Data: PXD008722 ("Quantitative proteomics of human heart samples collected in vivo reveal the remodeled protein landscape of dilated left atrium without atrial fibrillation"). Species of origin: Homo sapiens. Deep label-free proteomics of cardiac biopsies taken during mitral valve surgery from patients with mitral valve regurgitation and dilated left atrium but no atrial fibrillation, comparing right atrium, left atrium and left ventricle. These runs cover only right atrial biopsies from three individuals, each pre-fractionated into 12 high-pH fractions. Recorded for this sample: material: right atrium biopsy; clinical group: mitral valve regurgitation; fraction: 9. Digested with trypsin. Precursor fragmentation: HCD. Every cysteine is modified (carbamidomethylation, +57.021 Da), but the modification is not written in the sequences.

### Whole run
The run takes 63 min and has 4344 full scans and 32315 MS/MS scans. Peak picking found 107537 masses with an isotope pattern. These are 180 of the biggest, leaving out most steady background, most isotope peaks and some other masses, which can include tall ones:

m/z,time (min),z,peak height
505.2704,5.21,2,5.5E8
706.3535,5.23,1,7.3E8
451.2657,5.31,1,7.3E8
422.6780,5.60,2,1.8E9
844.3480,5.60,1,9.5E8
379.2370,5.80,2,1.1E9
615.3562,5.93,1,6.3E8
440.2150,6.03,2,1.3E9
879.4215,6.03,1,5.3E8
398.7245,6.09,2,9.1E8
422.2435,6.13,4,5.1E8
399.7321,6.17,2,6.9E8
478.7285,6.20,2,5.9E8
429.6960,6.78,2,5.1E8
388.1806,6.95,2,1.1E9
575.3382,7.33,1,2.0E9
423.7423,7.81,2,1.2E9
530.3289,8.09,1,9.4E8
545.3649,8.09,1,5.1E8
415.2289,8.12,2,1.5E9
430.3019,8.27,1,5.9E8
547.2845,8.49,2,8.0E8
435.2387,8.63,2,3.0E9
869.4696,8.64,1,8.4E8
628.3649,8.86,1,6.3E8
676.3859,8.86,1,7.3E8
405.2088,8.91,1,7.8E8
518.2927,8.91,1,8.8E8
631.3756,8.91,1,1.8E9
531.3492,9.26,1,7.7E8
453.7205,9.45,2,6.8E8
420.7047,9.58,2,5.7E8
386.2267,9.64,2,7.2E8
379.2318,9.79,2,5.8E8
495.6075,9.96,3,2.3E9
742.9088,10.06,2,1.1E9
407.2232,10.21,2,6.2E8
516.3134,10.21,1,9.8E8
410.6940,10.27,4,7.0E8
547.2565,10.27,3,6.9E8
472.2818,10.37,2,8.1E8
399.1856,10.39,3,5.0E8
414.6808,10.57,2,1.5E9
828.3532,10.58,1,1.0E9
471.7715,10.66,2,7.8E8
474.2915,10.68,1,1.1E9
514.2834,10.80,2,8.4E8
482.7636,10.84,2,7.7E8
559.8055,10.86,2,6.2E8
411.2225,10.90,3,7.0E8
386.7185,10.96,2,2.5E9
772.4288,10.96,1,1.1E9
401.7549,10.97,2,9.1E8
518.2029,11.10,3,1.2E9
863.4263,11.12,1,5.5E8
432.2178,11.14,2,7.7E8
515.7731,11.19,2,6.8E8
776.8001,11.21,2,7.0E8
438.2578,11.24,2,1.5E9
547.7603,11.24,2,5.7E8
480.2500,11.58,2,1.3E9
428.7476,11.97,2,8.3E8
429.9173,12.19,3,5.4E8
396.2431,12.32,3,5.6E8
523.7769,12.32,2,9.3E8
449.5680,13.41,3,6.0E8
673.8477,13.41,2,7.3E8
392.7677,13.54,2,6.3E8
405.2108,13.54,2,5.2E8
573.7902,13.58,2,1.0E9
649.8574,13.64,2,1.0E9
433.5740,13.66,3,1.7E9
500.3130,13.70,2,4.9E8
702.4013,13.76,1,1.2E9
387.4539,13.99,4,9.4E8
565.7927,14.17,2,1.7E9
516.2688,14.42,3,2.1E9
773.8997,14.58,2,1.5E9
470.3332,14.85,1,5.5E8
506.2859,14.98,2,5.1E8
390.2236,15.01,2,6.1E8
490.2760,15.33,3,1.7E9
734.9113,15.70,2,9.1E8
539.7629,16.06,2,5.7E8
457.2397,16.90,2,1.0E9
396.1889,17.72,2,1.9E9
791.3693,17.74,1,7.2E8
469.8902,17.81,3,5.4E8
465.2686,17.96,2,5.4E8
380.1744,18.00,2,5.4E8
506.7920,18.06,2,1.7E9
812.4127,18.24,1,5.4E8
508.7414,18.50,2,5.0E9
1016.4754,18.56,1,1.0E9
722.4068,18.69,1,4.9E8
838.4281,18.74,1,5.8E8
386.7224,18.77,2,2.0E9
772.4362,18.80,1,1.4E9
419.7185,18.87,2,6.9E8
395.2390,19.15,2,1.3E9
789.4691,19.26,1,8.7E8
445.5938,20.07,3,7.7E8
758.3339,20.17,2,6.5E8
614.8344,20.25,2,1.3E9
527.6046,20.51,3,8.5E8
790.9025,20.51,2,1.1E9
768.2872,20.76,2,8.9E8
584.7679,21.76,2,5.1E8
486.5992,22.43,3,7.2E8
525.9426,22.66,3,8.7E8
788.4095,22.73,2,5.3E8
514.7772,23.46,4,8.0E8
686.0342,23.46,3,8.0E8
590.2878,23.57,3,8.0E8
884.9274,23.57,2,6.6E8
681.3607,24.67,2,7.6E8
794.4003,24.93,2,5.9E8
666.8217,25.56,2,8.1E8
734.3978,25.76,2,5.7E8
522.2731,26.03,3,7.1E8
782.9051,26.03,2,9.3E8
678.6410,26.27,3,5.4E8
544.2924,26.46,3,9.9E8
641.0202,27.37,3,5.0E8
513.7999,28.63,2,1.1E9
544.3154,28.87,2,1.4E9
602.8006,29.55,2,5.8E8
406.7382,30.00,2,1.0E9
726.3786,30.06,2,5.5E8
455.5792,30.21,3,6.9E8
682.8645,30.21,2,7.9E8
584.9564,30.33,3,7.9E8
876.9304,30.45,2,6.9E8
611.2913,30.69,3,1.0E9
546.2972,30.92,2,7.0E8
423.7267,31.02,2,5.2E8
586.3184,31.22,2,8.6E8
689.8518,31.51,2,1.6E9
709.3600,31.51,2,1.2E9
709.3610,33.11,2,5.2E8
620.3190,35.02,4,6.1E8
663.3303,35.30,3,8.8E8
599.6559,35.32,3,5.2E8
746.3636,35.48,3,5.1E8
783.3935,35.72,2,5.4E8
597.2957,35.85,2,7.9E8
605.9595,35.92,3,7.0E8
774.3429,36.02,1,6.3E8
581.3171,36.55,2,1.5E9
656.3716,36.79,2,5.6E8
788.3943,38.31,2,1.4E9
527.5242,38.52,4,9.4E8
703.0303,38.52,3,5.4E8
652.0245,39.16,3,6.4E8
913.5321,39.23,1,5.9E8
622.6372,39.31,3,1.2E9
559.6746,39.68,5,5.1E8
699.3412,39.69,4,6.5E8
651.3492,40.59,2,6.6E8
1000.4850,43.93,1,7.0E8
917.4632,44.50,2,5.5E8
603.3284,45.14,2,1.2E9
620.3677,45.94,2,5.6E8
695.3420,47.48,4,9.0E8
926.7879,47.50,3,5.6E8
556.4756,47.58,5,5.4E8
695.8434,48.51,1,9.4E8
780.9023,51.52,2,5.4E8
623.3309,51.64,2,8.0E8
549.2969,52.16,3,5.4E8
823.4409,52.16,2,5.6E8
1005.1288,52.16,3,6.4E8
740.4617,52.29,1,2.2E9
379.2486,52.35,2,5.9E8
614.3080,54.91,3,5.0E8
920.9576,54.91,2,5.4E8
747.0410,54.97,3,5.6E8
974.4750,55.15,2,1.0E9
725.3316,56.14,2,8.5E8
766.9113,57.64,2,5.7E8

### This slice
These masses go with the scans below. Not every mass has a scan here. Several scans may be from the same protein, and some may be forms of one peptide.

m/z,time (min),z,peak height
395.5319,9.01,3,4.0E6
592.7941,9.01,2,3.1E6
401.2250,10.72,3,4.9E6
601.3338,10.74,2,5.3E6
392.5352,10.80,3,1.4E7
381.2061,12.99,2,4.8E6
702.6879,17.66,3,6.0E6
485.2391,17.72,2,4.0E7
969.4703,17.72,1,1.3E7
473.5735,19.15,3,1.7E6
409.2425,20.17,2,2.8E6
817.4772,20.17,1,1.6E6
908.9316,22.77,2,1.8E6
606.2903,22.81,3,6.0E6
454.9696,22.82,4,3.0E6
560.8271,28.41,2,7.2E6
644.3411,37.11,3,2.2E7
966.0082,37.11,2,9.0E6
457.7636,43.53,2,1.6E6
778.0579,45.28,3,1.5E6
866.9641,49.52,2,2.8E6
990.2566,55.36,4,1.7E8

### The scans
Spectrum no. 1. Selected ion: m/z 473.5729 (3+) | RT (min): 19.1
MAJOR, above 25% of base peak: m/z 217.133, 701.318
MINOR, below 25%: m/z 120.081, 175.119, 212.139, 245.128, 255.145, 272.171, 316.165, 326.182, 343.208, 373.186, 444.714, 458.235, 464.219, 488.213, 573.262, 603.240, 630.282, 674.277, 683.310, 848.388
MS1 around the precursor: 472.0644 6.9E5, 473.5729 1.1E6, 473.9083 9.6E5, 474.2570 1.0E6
Proposed peptide: AM(ox)SLNTLNVDAPR at M+1 [leaning, 75%]
Interpreted peaks: [(175.12, "y1"), (255.15, "y2-NH3"), (272.17, "y2"), (326.18, "y3-NH3"), (343.21, "y3"), (458.24, "y4")]

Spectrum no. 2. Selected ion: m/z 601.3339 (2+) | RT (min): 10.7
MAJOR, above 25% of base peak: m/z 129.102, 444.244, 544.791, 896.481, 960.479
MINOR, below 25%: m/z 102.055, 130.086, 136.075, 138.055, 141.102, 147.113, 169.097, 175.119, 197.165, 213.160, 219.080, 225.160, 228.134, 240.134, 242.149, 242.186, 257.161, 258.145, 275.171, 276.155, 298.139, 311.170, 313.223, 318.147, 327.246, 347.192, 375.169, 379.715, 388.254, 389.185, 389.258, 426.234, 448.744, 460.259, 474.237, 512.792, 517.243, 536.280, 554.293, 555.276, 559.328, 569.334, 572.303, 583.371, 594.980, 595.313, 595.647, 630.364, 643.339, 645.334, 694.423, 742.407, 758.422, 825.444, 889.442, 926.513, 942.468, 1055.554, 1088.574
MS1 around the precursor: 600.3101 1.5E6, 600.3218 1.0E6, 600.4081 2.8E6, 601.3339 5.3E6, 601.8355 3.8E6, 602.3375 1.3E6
Proposed peptide: IKAM(ox)VAQPAEK [confident, 99%]
From: Protein Niban 1 (NIBAN1, Q9BZQ8)
Interpreted peaks: [(102.06, "imm E"), (129.10, "y1-H2O"), (130.09, "y1-NH3"), (141.10, "internal-PA-CO"), (147.11, "y1"), (169.10, "internal-PA"), (219.08, "internal-AM(ox)"), (225.16, "b2-NH3"), (242.19, "b2"), (258.15, "y2-H2O"), (276.16, "y2"), (298.14, "internal-PAE"), (313.22, "b3"), (318.15, "internal-AM(ox)V"), (347.19, "y3"), (379.72, "b7(2+)"), (389.19, "internal-AM(ox)VA"), (426.23, "y4-H2O"), (444.24, "y4"), (460.26, "b4"), (512.79, "y10-CH4SO(2+)"), (536.28, "y10-NH3(2+)"), (544.79, "y10(2+)"), (554.29, "y5-H2O"), (555.28, "y5-NH3"), (559.33, "b5"), (569.33, "p-CH4SO(2+)"), (572.30, "y5"), (630.36, "b6"), (643.34, "y6"), (694.42, "b7-CH4SO"), (742.41, "y7"), (758.42, "b7"), (825.44, "y8-CH4SO"), (889.44, "y8"), (896.48, "y9-CH4SO"), (926.51, "b9"), (942.47, "y9-H2O"), (960.48, "y9"), (1055.55, "b10"), (1088.57, "y10")]

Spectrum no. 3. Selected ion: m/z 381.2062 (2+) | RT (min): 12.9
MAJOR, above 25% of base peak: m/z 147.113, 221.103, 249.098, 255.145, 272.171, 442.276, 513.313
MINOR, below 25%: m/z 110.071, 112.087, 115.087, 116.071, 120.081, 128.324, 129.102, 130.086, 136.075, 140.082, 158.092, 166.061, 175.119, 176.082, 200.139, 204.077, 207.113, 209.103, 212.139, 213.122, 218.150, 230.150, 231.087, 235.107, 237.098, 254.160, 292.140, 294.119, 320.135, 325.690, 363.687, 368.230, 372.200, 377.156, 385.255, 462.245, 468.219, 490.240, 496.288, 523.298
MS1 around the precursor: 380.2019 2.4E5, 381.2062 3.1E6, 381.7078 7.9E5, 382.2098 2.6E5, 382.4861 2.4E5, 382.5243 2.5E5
Proposed peptide: (pyro)-QHAGLPR [confident, 99%]
From: Succinate dehydrogenase assembly factor 1, mitochondrial (SDHAF1, A6NFY7)
Interpreted peaks: [(110.07, "imm H"), (112.09, "imm R-NH3"), (158.09, "y1-NH3"), (175.12, "y1"), (209.10, "internal-HA"), (221.10, "a2"), (231.09, "b2-H2O"), (249.10, "b2"), (254.16, "y2-H2O"), (255.15, "y2-NH3"), (272.17, "y2"), (292.14, "a3"), (320.14, "b3"), (325.69, "y6(2+)"), (368.23, "y3-NH3"), (372.20, "p-H2O(2+)"), (377.16, "b4"), (385.26, "y3"), (442.28, "y4"), (462.25, "a5"), (490.24, "b5"), (496.29, "y5-NH3"), (513.31, "y5")]

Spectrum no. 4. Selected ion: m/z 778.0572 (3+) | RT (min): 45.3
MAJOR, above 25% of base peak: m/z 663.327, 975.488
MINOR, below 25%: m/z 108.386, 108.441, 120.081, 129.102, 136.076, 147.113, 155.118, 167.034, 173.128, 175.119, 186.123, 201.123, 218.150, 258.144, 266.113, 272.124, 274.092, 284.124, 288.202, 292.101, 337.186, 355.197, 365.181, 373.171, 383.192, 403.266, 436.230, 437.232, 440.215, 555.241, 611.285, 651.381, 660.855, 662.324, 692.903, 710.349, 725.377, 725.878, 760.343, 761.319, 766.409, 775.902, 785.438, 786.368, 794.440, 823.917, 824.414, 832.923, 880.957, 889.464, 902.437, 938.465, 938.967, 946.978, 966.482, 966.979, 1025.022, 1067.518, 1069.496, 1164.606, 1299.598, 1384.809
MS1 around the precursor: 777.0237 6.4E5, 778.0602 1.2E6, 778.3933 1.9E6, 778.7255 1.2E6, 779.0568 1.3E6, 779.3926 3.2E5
Proposed peptide: (pyro)-QATVGDINTERPGMLDFTGKAK [confident, 99%]
From: Acyl-CoA-binding protein (DBI, P07108)
Interpreted peaks: [(120.08, "imm F"), (129.10, "y1-H2O"), (147.11, "y1"), (186.12, "internal-GK"), (201.12, "y2-NH3"), (218.15, "y2"), (258.14, "internal-TVG"), (266.11, "b3-H2O"), (272.12, "internal-VGD"), (284.12, "b3"), (355.20, "a4"), (365.18, "b4-H2O"), (373.17, "internal-TVGD"), (383.19, "b4"), (403.27, "y4"), (440.22, "b5"), (555.24, "b6"), (651.38, "y6"), (660.86, "y12(2+)"), (725.38, "y13(2+)"), (725.88, "y13(2+) M+1"), (766.41, "y7"), (775.90, "y14(2+)"), (823.92, "y15-H2O(2+)"), (824.41, "y15-NH3(2+)"), (832.92, "y15(2+)"), (880.96, "y16-NH3(2+)"), (889.46, "y16(2+)"), (938.47, "y17-NH3(2+)"), (938.97, "y17-NH3(2+) M+1"), (946.98, "y17(2+)"), (966.48, "y18-H2O(2+)"), (966.98, "y18-NH3(2+)"), (975.49, "y18(2+)"), (1025.02, "y19(2+)"), (1164.61, "y11")]

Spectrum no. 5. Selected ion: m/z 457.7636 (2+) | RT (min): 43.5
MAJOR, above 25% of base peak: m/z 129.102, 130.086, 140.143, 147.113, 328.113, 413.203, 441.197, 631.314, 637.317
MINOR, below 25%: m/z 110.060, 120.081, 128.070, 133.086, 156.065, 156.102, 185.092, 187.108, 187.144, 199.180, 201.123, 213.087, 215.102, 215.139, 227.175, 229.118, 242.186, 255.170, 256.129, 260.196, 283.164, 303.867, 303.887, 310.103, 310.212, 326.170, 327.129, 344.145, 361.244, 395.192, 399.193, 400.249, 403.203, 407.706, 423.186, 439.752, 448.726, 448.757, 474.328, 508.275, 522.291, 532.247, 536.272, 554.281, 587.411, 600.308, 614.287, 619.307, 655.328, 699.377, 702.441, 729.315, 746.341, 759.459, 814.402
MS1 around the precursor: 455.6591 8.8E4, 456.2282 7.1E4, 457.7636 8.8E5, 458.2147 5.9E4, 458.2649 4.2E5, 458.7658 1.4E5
Proposed peptide: DPLDITLK [tentative, 55%]; DPLDILTK [doubtful, 20%]
These differ by one swap of neighbours.
Interpreted peaks for the leading candidate: [(129.10, "y1-H2O"), (130.09, "y1-NH3"), (147.11, "y1"), (185.09, "a2"), (187.14, "internal-IT-CO"), (201.12, "internal-LD-CO"), (213.09, "b2"), (215.14, "internal-IT"), (229.12, "internal-LD"), (242.19, "y2-H2O"), (260.20, "y2"), (326.17, "b3"), (361.24, "y3"), (400.25, "y7(2+)"), (413.20, "a4"), (423.19, "b4-H2O"), (441.20, "b4"), (448.76, "p-H2O(2+)"), (474.33, "y4"), (536.27, "b5-H2O"), (554.28, "b5"), (637.32, "b6-H2O"), (655.33, "b6"), (702.44, "y6")]

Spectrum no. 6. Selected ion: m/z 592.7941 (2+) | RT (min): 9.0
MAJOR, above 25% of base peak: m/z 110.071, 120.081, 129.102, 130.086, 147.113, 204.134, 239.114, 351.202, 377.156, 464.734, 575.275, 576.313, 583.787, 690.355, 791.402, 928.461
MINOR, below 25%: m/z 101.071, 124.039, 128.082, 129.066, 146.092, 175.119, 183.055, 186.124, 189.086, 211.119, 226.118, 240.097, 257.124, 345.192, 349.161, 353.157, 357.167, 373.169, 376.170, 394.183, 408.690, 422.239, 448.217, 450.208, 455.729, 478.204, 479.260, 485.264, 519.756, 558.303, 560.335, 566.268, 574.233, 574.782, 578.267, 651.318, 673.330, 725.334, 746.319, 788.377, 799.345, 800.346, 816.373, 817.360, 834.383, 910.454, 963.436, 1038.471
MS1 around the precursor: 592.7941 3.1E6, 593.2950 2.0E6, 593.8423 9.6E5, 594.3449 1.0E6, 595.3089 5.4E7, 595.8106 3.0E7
Proposed peptide: QQHTNPGAFGK [confident, 99%]
From: Nucleoside diphosphate-linked moiety X motif 6 (NUDT6, P53370)
Interpreted peaks: [(101.07, "a1"), (110.07, "imm H"), (120.08, "imm F"), (129.07, "internal-GA"), (129.10, "y1-H2O"), (130.09, "y1-NH3"), (147.11, "y1"), (186.12, "y2-H2O"), (204.13, "y2"), (226.12, "internal-PGA"), (239.11, "b2-H2O"), (240.10, "b2-NH3"), (257.12, "b2"), (351.20, "y3"), (353.16, "internal-HTN"), (373.17, "b7-H2O(2+)"), (376.17, "b3-H2O"), (377.16, "b3-NH3"), (394.18, "b3"), (408.69, "b8-H2O(2+)"), (422.24, "y4"), (450.21, "internal-HTNP"), (455.73, "y9-H2O(2+)"), (464.73, "y9(2+)"), (478.20, "b4-NH3"), (479.26, "y5"), (519.76, "y10-H2O(2+)"), (576.31, "y6"), (583.79, "p-H2O(2+)"), (673.33, "y7-NH3"), (690.36, "y7"), (746.32, "b7-NH3"), (791.40, "y8"), (816.37, "b8-H2O"), (817.36, "b8-NH3"), (834.38, "b8"), (910.45, "y9-H2O"), (928.46, "y9"), (963.44, "b9-H2O"), (1038.47, "b10")]

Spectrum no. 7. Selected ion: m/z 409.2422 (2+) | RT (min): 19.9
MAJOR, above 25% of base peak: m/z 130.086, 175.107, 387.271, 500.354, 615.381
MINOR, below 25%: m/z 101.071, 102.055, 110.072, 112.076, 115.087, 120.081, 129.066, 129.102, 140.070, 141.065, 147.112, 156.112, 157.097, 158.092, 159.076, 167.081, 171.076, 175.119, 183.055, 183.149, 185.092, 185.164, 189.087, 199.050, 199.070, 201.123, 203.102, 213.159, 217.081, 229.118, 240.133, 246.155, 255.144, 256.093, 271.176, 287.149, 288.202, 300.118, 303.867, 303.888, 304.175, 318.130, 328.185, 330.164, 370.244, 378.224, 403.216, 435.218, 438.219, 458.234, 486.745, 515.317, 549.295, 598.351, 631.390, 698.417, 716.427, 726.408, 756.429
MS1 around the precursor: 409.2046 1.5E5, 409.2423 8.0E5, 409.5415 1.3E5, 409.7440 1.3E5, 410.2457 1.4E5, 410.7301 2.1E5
Proposed peptide: TTDIVIR [confident, 99%]
From: (E3-independent) E2 ubiquitin-conjugating enzyme (UBE2O, Q9C0C9)
Interpreted peaks: [(158.09, "y1-NH3"), (175.11, "a2"), (175.12, "y1"), (185.09, "b2-H2O"), (185.16, "internal-IV-CO"), (189.09, "internal-TD-CO"), (199.07, "internal-TD-H2O"), (201.12, "internal-DI-CO"), (203.10, "b2"), (213.16, "internal-IV"), (217.08, "internal-TD"), (229.12, "internal-DI"), (271.18, "y2-NH3"), (288.20, "y2"), (300.12, "b3-H2O"), (318.13, "b3"), (328.19, "internal-DIV"), (330.16, "internal-TDI"), (370.24, "y3-NH3"), (387.27, "y3"), (500.35, "y4"), (598.35, "y5-NH3"), (615.38, "y5"), (698.42, "y6-H2O"), (716.43, "y6")]

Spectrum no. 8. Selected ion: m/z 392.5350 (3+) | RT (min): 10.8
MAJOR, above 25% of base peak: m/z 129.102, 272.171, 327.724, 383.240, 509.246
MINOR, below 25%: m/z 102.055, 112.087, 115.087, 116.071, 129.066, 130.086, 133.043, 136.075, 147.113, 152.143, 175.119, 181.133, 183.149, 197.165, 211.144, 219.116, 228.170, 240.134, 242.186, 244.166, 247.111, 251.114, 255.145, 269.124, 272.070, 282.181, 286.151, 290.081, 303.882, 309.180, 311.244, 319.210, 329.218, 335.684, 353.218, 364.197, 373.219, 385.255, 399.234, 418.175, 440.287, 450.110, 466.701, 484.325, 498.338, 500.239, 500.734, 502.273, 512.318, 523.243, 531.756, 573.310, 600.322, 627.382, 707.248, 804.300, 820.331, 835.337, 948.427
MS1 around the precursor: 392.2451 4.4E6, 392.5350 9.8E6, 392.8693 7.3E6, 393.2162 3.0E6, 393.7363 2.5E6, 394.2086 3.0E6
Proposed peptide: none found

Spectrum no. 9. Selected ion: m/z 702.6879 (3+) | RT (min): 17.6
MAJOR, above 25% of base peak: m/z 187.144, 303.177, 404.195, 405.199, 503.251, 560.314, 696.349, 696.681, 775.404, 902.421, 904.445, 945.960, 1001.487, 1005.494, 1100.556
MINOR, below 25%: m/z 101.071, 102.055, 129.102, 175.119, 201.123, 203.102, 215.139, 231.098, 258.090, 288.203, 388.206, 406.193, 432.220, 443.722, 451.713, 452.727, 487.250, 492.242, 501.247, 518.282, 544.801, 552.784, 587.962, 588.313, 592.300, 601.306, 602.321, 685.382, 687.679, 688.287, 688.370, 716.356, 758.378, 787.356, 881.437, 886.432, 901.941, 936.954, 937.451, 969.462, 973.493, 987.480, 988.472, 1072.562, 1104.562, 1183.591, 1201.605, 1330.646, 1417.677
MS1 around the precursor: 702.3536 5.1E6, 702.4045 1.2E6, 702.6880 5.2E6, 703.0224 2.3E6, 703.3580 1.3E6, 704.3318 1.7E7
Proposed peptide: TIETRN(deam)GEVVTESQKEQR at M+1 [fairly confident, 90%]
From: Peripherin (PRPH, P41219)
Interpreted peaks: [(101.07, "imm Q"), (102.06, "imm E"), (175.12, "y1"), (187.14, "a2"), (201.12, "internal-VT"), (203.10, "internal-ET-CO"), (215.14, "b2"), (231.10, "internal-ET"), (303.18, "y2"), (388.21, "y6(2+)"), (432.22, "y3"), (443.72, "y7-H2O(2+)"), (451.71, "b8(2+)"), (452.73, "y7(2+)"), (492.24, "b9-H2O(2+)"), (501.25, "b9(2+)"), (503.25, "y8(2+)"), (552.78, "y9(2+)"), (560.31, "y4"), (587.96, "y15(3+)"), (592.30, "b11-H2O(2+)"), (601.31, "b11(2+)"), (602.32, "y10(2+)"), (688.37, "y5"), (696.35, "p-H2O(3+)"), (696.68, "p-NH3(3+)"), (716.36, "b6"), (758.38, "y6-NH3"), (775.40, "y6"), (881.44, "y15(2+)"), (886.43, "y7-H2O"), (901.94, "b16(2+)"), (902.42, "b8"), (904.45, "y7"), (936.95, "y16-H2O(2+)"), (937.45, "y16-NH3(2+)"), (945.96, "y16(2+)"), (973.49, "a9"), (987.48, "y8-H2O"), (988.47, "y8-NH3"), (1001.49, "b9"), (1005.49, "y8"), (1072.56, "a10"), (1100.56, "b10"), (1104.56, "y9"), (1183.59, "b11-H2O"), (1201.61, "b11"), (1330.65, "b12"), (1417.68, "b13")]

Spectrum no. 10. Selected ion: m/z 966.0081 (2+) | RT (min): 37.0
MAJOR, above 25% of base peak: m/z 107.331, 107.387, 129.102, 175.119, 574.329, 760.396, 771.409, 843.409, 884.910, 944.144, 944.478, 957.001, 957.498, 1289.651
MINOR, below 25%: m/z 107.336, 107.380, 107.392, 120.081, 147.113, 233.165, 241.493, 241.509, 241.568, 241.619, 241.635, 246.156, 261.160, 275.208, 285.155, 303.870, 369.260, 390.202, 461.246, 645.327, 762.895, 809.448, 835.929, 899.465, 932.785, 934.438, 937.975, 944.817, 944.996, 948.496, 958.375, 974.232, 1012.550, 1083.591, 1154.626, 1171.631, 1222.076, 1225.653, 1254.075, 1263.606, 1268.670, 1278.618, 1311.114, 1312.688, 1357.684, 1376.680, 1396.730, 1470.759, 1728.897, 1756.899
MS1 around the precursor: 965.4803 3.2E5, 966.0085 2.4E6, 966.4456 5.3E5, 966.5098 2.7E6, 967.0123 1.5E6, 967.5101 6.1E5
Proposed peptide: FLEQQNAALRGELSQAR [fairly confident, 90%]
From: Peripherin (PRPH, P41219)
Interpreted peaks: [(120.08, "imm F"), (175.12, "y1"), (233.17, "a2"), (246.16, "y2"), (261.16, "b2"), (390.20, "b3"), (461.25, "y4"), (574.33, "y5"), (760.40, "y7"), (762.90, "y14-NH3(2+)"), (771.41, "y14(2+)"), (835.93, "y15(2+)"), (899.47, "y8-NH3"), (957.00, "p-H2O(2+)"), (957.50, "p-NH3(2+)"), (1012.55, "y9-NH3"), (1083.59, "y10-NH3"), (1154.63, "y11-NH3"), (1268.67, "y12-NH3"), (1357.68, "b12"), (1396.73, "y13-NH3"), (1470.76, "b13"), (1728.90, "a16"), (1756.90, "b16")]

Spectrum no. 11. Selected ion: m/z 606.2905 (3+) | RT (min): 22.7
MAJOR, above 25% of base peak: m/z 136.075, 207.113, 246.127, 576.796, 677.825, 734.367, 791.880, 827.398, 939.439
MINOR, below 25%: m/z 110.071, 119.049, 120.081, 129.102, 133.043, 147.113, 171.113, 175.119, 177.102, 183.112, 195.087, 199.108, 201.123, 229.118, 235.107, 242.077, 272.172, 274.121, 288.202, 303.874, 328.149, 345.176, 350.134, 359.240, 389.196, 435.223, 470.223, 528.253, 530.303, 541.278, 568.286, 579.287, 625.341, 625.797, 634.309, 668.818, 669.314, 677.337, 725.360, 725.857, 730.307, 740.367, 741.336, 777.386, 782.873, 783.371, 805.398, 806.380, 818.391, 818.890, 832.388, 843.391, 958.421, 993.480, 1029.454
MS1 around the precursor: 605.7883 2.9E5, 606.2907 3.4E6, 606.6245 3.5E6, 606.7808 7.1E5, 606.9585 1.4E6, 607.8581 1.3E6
Proposed peptide: YADLSDAANRN(deam)HEALR [confident, 98%]
From: Peripherin (PRPH, P41219)
Interpreted peaks: [(110.07, "imm H"), (136.08, "imm Y"), (175.12, "y1"), (183.11, "internal-LS-H2O"), (201.12, "internal-LS"), (207.11, "a2"), (229.12, "internal-DL"), (235.11, "b2"), (288.20, "y2"), (350.13, "b3"), (359.24, "y3"), (528.25, "y14(3+)"), (541.28, "y9(2+)"), (568.29, "y10-NH3(2+)"), (576.80, "y10(2+)"), (625.34, "y5"), (625.80, "y11-NH3(2+)"), (634.31, "y11(2+)"), (668.82, "y12-H2O(2+)"), (669.31, "y12-NH3(2+)"), (677.83, "y12(2+)"), (725.36, "y13-H2O(2+)"), (725.86, "y13-NH3(2+)"), (734.37, "y13(2+)"), (740.37, "y6"), (782.87, "y14-H2O(2+)"), (783.37, "y14-NH3(2+)"), (791.88, "y14(2+)"), (818.39, "y15-H2O(2+)"), (818.89, "y15-NH3(2+)"), (827.40, "y15(2+)"), (993.48, "y8-NH3")]

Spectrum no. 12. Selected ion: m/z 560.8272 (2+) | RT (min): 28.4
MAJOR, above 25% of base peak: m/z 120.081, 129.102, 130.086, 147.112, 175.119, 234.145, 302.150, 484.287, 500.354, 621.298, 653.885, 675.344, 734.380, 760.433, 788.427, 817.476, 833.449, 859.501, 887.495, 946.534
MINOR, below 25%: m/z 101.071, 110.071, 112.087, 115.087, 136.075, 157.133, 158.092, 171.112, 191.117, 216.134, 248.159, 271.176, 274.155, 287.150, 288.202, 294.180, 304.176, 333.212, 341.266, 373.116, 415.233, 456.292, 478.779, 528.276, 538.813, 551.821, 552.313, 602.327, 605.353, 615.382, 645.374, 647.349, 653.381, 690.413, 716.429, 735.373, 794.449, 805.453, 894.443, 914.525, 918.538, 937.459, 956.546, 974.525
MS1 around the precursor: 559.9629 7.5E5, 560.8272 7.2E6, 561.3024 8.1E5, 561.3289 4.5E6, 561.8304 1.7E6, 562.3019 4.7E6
Against scan 7, this peptide measures about 303.17 Da heavier. The peaks in common include that scan's y1, y2, y4, y5 and y6. Shifted by that mass: scan 7's b3 to 621.30 (b5 here).
Proposed peptide: FRTTDIVIR [confident, 99%]
From: (E3-independent) E2 ubiquitin-conjugating enzyme (UBE2O, Q9C0C9)
Interpreted peaks: [(112.09, "imm R-NH3"), (120.08, "imm F"), (158.09, "y1-NH3"), (175.12, "y1"), (271.18, "y2-NH3"), (287.15, "b2-NH3"), (288.20, "y2"), (302.15, "b5-H2O(2+)"), (304.18, "b2"), (478.78, "y8-NH3(2+)"), (500.35, "y4"), (551.82, "p-H2O(2+)"), (552.31, "p-NH3(2+)"), (615.38, "y5"), (621.30, "b5"), (716.43, "y6"), (734.38, "b6"), (805.45, "a7"), (817.48, "y7"), (833.45, "b7"), (918.54, "a8"), (946.53, "b8"), (956.55, "y8-NH3")]

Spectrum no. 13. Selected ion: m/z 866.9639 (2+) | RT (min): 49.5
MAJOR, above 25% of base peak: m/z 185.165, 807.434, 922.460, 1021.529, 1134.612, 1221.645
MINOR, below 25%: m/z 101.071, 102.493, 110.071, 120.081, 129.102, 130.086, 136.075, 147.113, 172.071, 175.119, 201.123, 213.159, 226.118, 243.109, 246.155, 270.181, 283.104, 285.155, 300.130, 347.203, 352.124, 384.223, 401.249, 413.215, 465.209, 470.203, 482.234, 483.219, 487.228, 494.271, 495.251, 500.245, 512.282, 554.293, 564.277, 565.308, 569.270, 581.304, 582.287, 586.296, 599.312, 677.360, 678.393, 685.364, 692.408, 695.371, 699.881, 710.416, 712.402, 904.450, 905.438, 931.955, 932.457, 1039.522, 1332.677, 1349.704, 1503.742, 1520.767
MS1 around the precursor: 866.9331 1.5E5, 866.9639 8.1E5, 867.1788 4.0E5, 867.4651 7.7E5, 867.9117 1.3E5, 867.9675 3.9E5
Proposed peptide: VIGNQSLVN(deam)ELAFTAR [confident, 99%]
From: Delta(3,5)-Delta(2,4)-dienoyl-CoA isomerase, mitochondrial (ECH1, Q13011)
Interpreted peaks: [(101.07, "imm Q"), (120.08, "imm F"), (172.07, "internal-GN"), (175.12, "y1"), (185.17, "a2"), (201.12, "internal-SL"), (213.16, "b2"), (243.11, "internal-NQ"), (246.16, "y2"), (270.18, "b3"), (285.16, "internal-IGN"), (300.13, "internal-GNQ"), (347.20, "y3"), (384.22, "b4"), (413.22, "internal-IGNQ"), (494.27, "y4"), (495.25, "b5-NH3"), (512.28, "b5"), (565.31, "y5"), (581.30, "b6-H2O"), (582.29, "b6-NH3"), (599.31, "b6"), (678.39, "y6"), (695.37, "b7-NH3"), (712.40, "b7"), (807.43, "y7"), (904.45, "y8-H2O"), (905.44, "y8-NH3"), (922.46, "y8"), (1021.53, "y9"), (1134.61, "y10"), (1221.65, "y11"), (1332.68, "y12-NH3"), (1349.70, "y12"), (1503.74, "y14-NH3"), (1520.77, "y14")]

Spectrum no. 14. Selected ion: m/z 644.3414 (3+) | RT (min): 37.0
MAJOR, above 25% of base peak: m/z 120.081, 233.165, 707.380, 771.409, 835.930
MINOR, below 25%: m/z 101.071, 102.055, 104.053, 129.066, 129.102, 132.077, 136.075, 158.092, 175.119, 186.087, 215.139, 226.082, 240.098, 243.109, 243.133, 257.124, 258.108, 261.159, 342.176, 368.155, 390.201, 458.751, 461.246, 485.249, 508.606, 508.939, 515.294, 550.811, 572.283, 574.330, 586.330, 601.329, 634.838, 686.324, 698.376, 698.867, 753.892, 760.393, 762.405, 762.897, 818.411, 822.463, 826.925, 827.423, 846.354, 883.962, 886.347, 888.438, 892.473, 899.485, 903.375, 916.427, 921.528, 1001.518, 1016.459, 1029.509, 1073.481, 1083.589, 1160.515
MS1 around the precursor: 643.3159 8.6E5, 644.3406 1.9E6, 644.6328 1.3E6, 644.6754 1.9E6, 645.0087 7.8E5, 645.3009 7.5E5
The same neutral mass as scan 10, at another charge and at about the same time. Recurring here: that scan's b2, b3, y1, y4, y5, y7, y14(2+) and y15(2+).
Proposed peptide: FLEQQNAALRGELSQAR [confident, 99%]
From: Peripherin (PRPH, P41219)
Interpreted peaks: [(101.07, "imm Q"), (102.06, "imm E"), (120.08, "imm F"), (158.09, "y1-NH3"), (175.12, "y1"), (186.09, "internal-NA"), (215.14, "internal-LE-CO"), (233.17, "a2"), (240.10, "internal-EQ-H2O"), (243.11, "internal-QN"), (243.13, "internal-LE"), (257.12, "internal-QQ"), (258.11, "internal-EQ"), (261.16, "b2"), (390.20, "b3"), (458.75, "y8(2+)"), (461.25, "y4"), (515.29, "y9(2+)"), (550.81, "y10(2+)"), (574.33, "y5"), (586.33, "y11(2+)"), (634.84, "y12-NH3(2+)"), (698.38, "y13-H2O(2+)"), (698.87, "y13-NH3(2+)"), (707.38, "y13(2+)"), (760.39, "y7"), (762.41, "y14-H2O(2+)"), (762.90, "y14-NH3(2+)"), (771.41, "y14(2+)"), (826.93, "y15-H2O(2+)"), (827.42, "y15-NH3(2+)"), (835.93, "y15(2+)"), (883.96, "y16-NH3(2+)"), (892.47, "y16(2+)"), (1083.59, "y10-NH3")]

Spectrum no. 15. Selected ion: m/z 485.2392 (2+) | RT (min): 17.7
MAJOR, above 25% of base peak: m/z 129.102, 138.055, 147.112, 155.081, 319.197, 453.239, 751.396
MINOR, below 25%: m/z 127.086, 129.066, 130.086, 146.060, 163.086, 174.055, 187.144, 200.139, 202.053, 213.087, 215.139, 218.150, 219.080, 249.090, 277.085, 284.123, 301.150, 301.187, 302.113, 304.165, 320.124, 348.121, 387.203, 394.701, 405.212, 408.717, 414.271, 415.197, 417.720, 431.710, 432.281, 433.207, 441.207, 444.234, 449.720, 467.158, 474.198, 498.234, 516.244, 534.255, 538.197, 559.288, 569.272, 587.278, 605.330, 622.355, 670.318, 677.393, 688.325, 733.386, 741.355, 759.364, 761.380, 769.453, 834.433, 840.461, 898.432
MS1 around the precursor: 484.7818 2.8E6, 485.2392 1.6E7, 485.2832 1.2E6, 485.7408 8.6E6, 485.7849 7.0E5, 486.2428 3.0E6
Proposed peptide: AM(ox)EW(kyn)ITAK [fairly confident, 90%]
From: ATP-dependent 6-phosphofructokinase, platelet type (PFKP, Q01813)
Interpreted peaks: [(129.10, "y1-H2O"), (130.09, "y1-NH3"), (147.11, "y1"), (155.08, "b2-CH4SO"), (187.14, "internal-IT-CO"), (200.14, "y2-H2O"), (215.14, "internal-IT"), (218.15, "y2"), (219.08, "b2"), (249.09, "internal-M(ox)E-CO"), (277.09, "internal-M(ox)E"), (284.12, "b3-CH4SO"), (301.19, "y3-H2O"), (304.17, "internal-W(kyn)I"), (319.20, "y3"), (320.12, "a3"), (348.12, "b3"), (387.20, "internal-W(kyn)IT-H2O"), (405.21, "internal-W(kyn)IT"), (414.27, "y4-H2O"), (415.20, "internal-EW(kyn)I-H2O"), (417.72, "y7-CH4SO(2+)"), (432.28, "y4"), (433.21, "internal-EW(kyn)I"), (441.21, "y7-NH3(2+)"), (449.72, "y7(2+)"), (453.24, "p-CH4SO(2+)"), (467.16, "internal-M(ox)EW(kyn)"), (474.20, "b4-CH4SO"), (534.26, "internal-EW(kyn)IT"), (538.20, "b4"), (587.28, "b5-CH4SO"), (605.33, "y5-NH3"), (622.36, "y5"), (688.33, "b6-CH4SO"), (733.39, "y6-H2O"), (751.40, "y6"), (759.36, "b7-CH4SO"), (834.43, "y7-CH4SO"), (898.43, "y7")]

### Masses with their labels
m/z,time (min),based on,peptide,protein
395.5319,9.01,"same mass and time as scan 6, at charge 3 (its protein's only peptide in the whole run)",QQHTNPGAFGK,NUDT6 (rests on one peptide)
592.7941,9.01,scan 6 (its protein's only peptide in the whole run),QQHTNPGAFGK,NUDT6 (rests on one peptide)
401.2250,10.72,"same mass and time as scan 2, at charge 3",IKAM(ox)VAQPAEK,NIBAN1
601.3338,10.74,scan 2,IKAM(ox)VAQPAEK,NIBAN1
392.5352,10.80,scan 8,not assigned,-
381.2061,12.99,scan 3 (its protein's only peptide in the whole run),(pyro)-QHAGLPR,SDHAF1 (rests on one peptide)
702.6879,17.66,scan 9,TIETRN(deam)GEVVTESQKEQR at M+1,PRPH
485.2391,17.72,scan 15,AM(ox)EW(kyn)ITAK,PFKP
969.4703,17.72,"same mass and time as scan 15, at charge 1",AM(ox)EW(kyn)ITAK,PFKP
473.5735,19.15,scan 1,AM(ox)SLNTLNVDAPR at M+1 (uncertain),-
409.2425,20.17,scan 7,TTDIVIR,UBE2O
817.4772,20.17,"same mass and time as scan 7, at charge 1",TTDIVIR,UBE2O
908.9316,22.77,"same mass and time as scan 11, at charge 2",YADLSDAANRN(deam)HEALR,PRPH
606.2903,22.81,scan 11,YADLSDAANRN(deam)HEALR,PRPH
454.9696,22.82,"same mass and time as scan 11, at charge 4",YADLSDAANRN(deam)HEALR,PRPH
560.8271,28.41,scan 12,FRTTDIVIR,UBE2O
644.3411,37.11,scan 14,FLEQQNAALRGELSQAR,PRPH
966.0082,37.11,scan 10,FLEQQNAALRGELSQAR,PRPH
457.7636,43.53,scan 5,DPLDITLK (uncertain),-
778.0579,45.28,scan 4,(pyro)-QATVGDINTERPGMLDFTGKAK,DBI
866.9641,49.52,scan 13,VIGNQSLVN(deam)ELAFTAR,ECH1
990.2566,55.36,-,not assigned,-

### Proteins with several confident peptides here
- Scans 7 and 12: 2 peptides of (E3-independent) E2 ubiquitin-conjugating enzyme (UBE2O, Q9C0C9). These scans cover residues 653-661 of its 1292 residues.
- Scans 9, 10, 11 and 14: 3 peptides of Peripherin (PRPH, P41219). These scans cover residues 117-133, 291-306 and 442-459 of its 470 residues.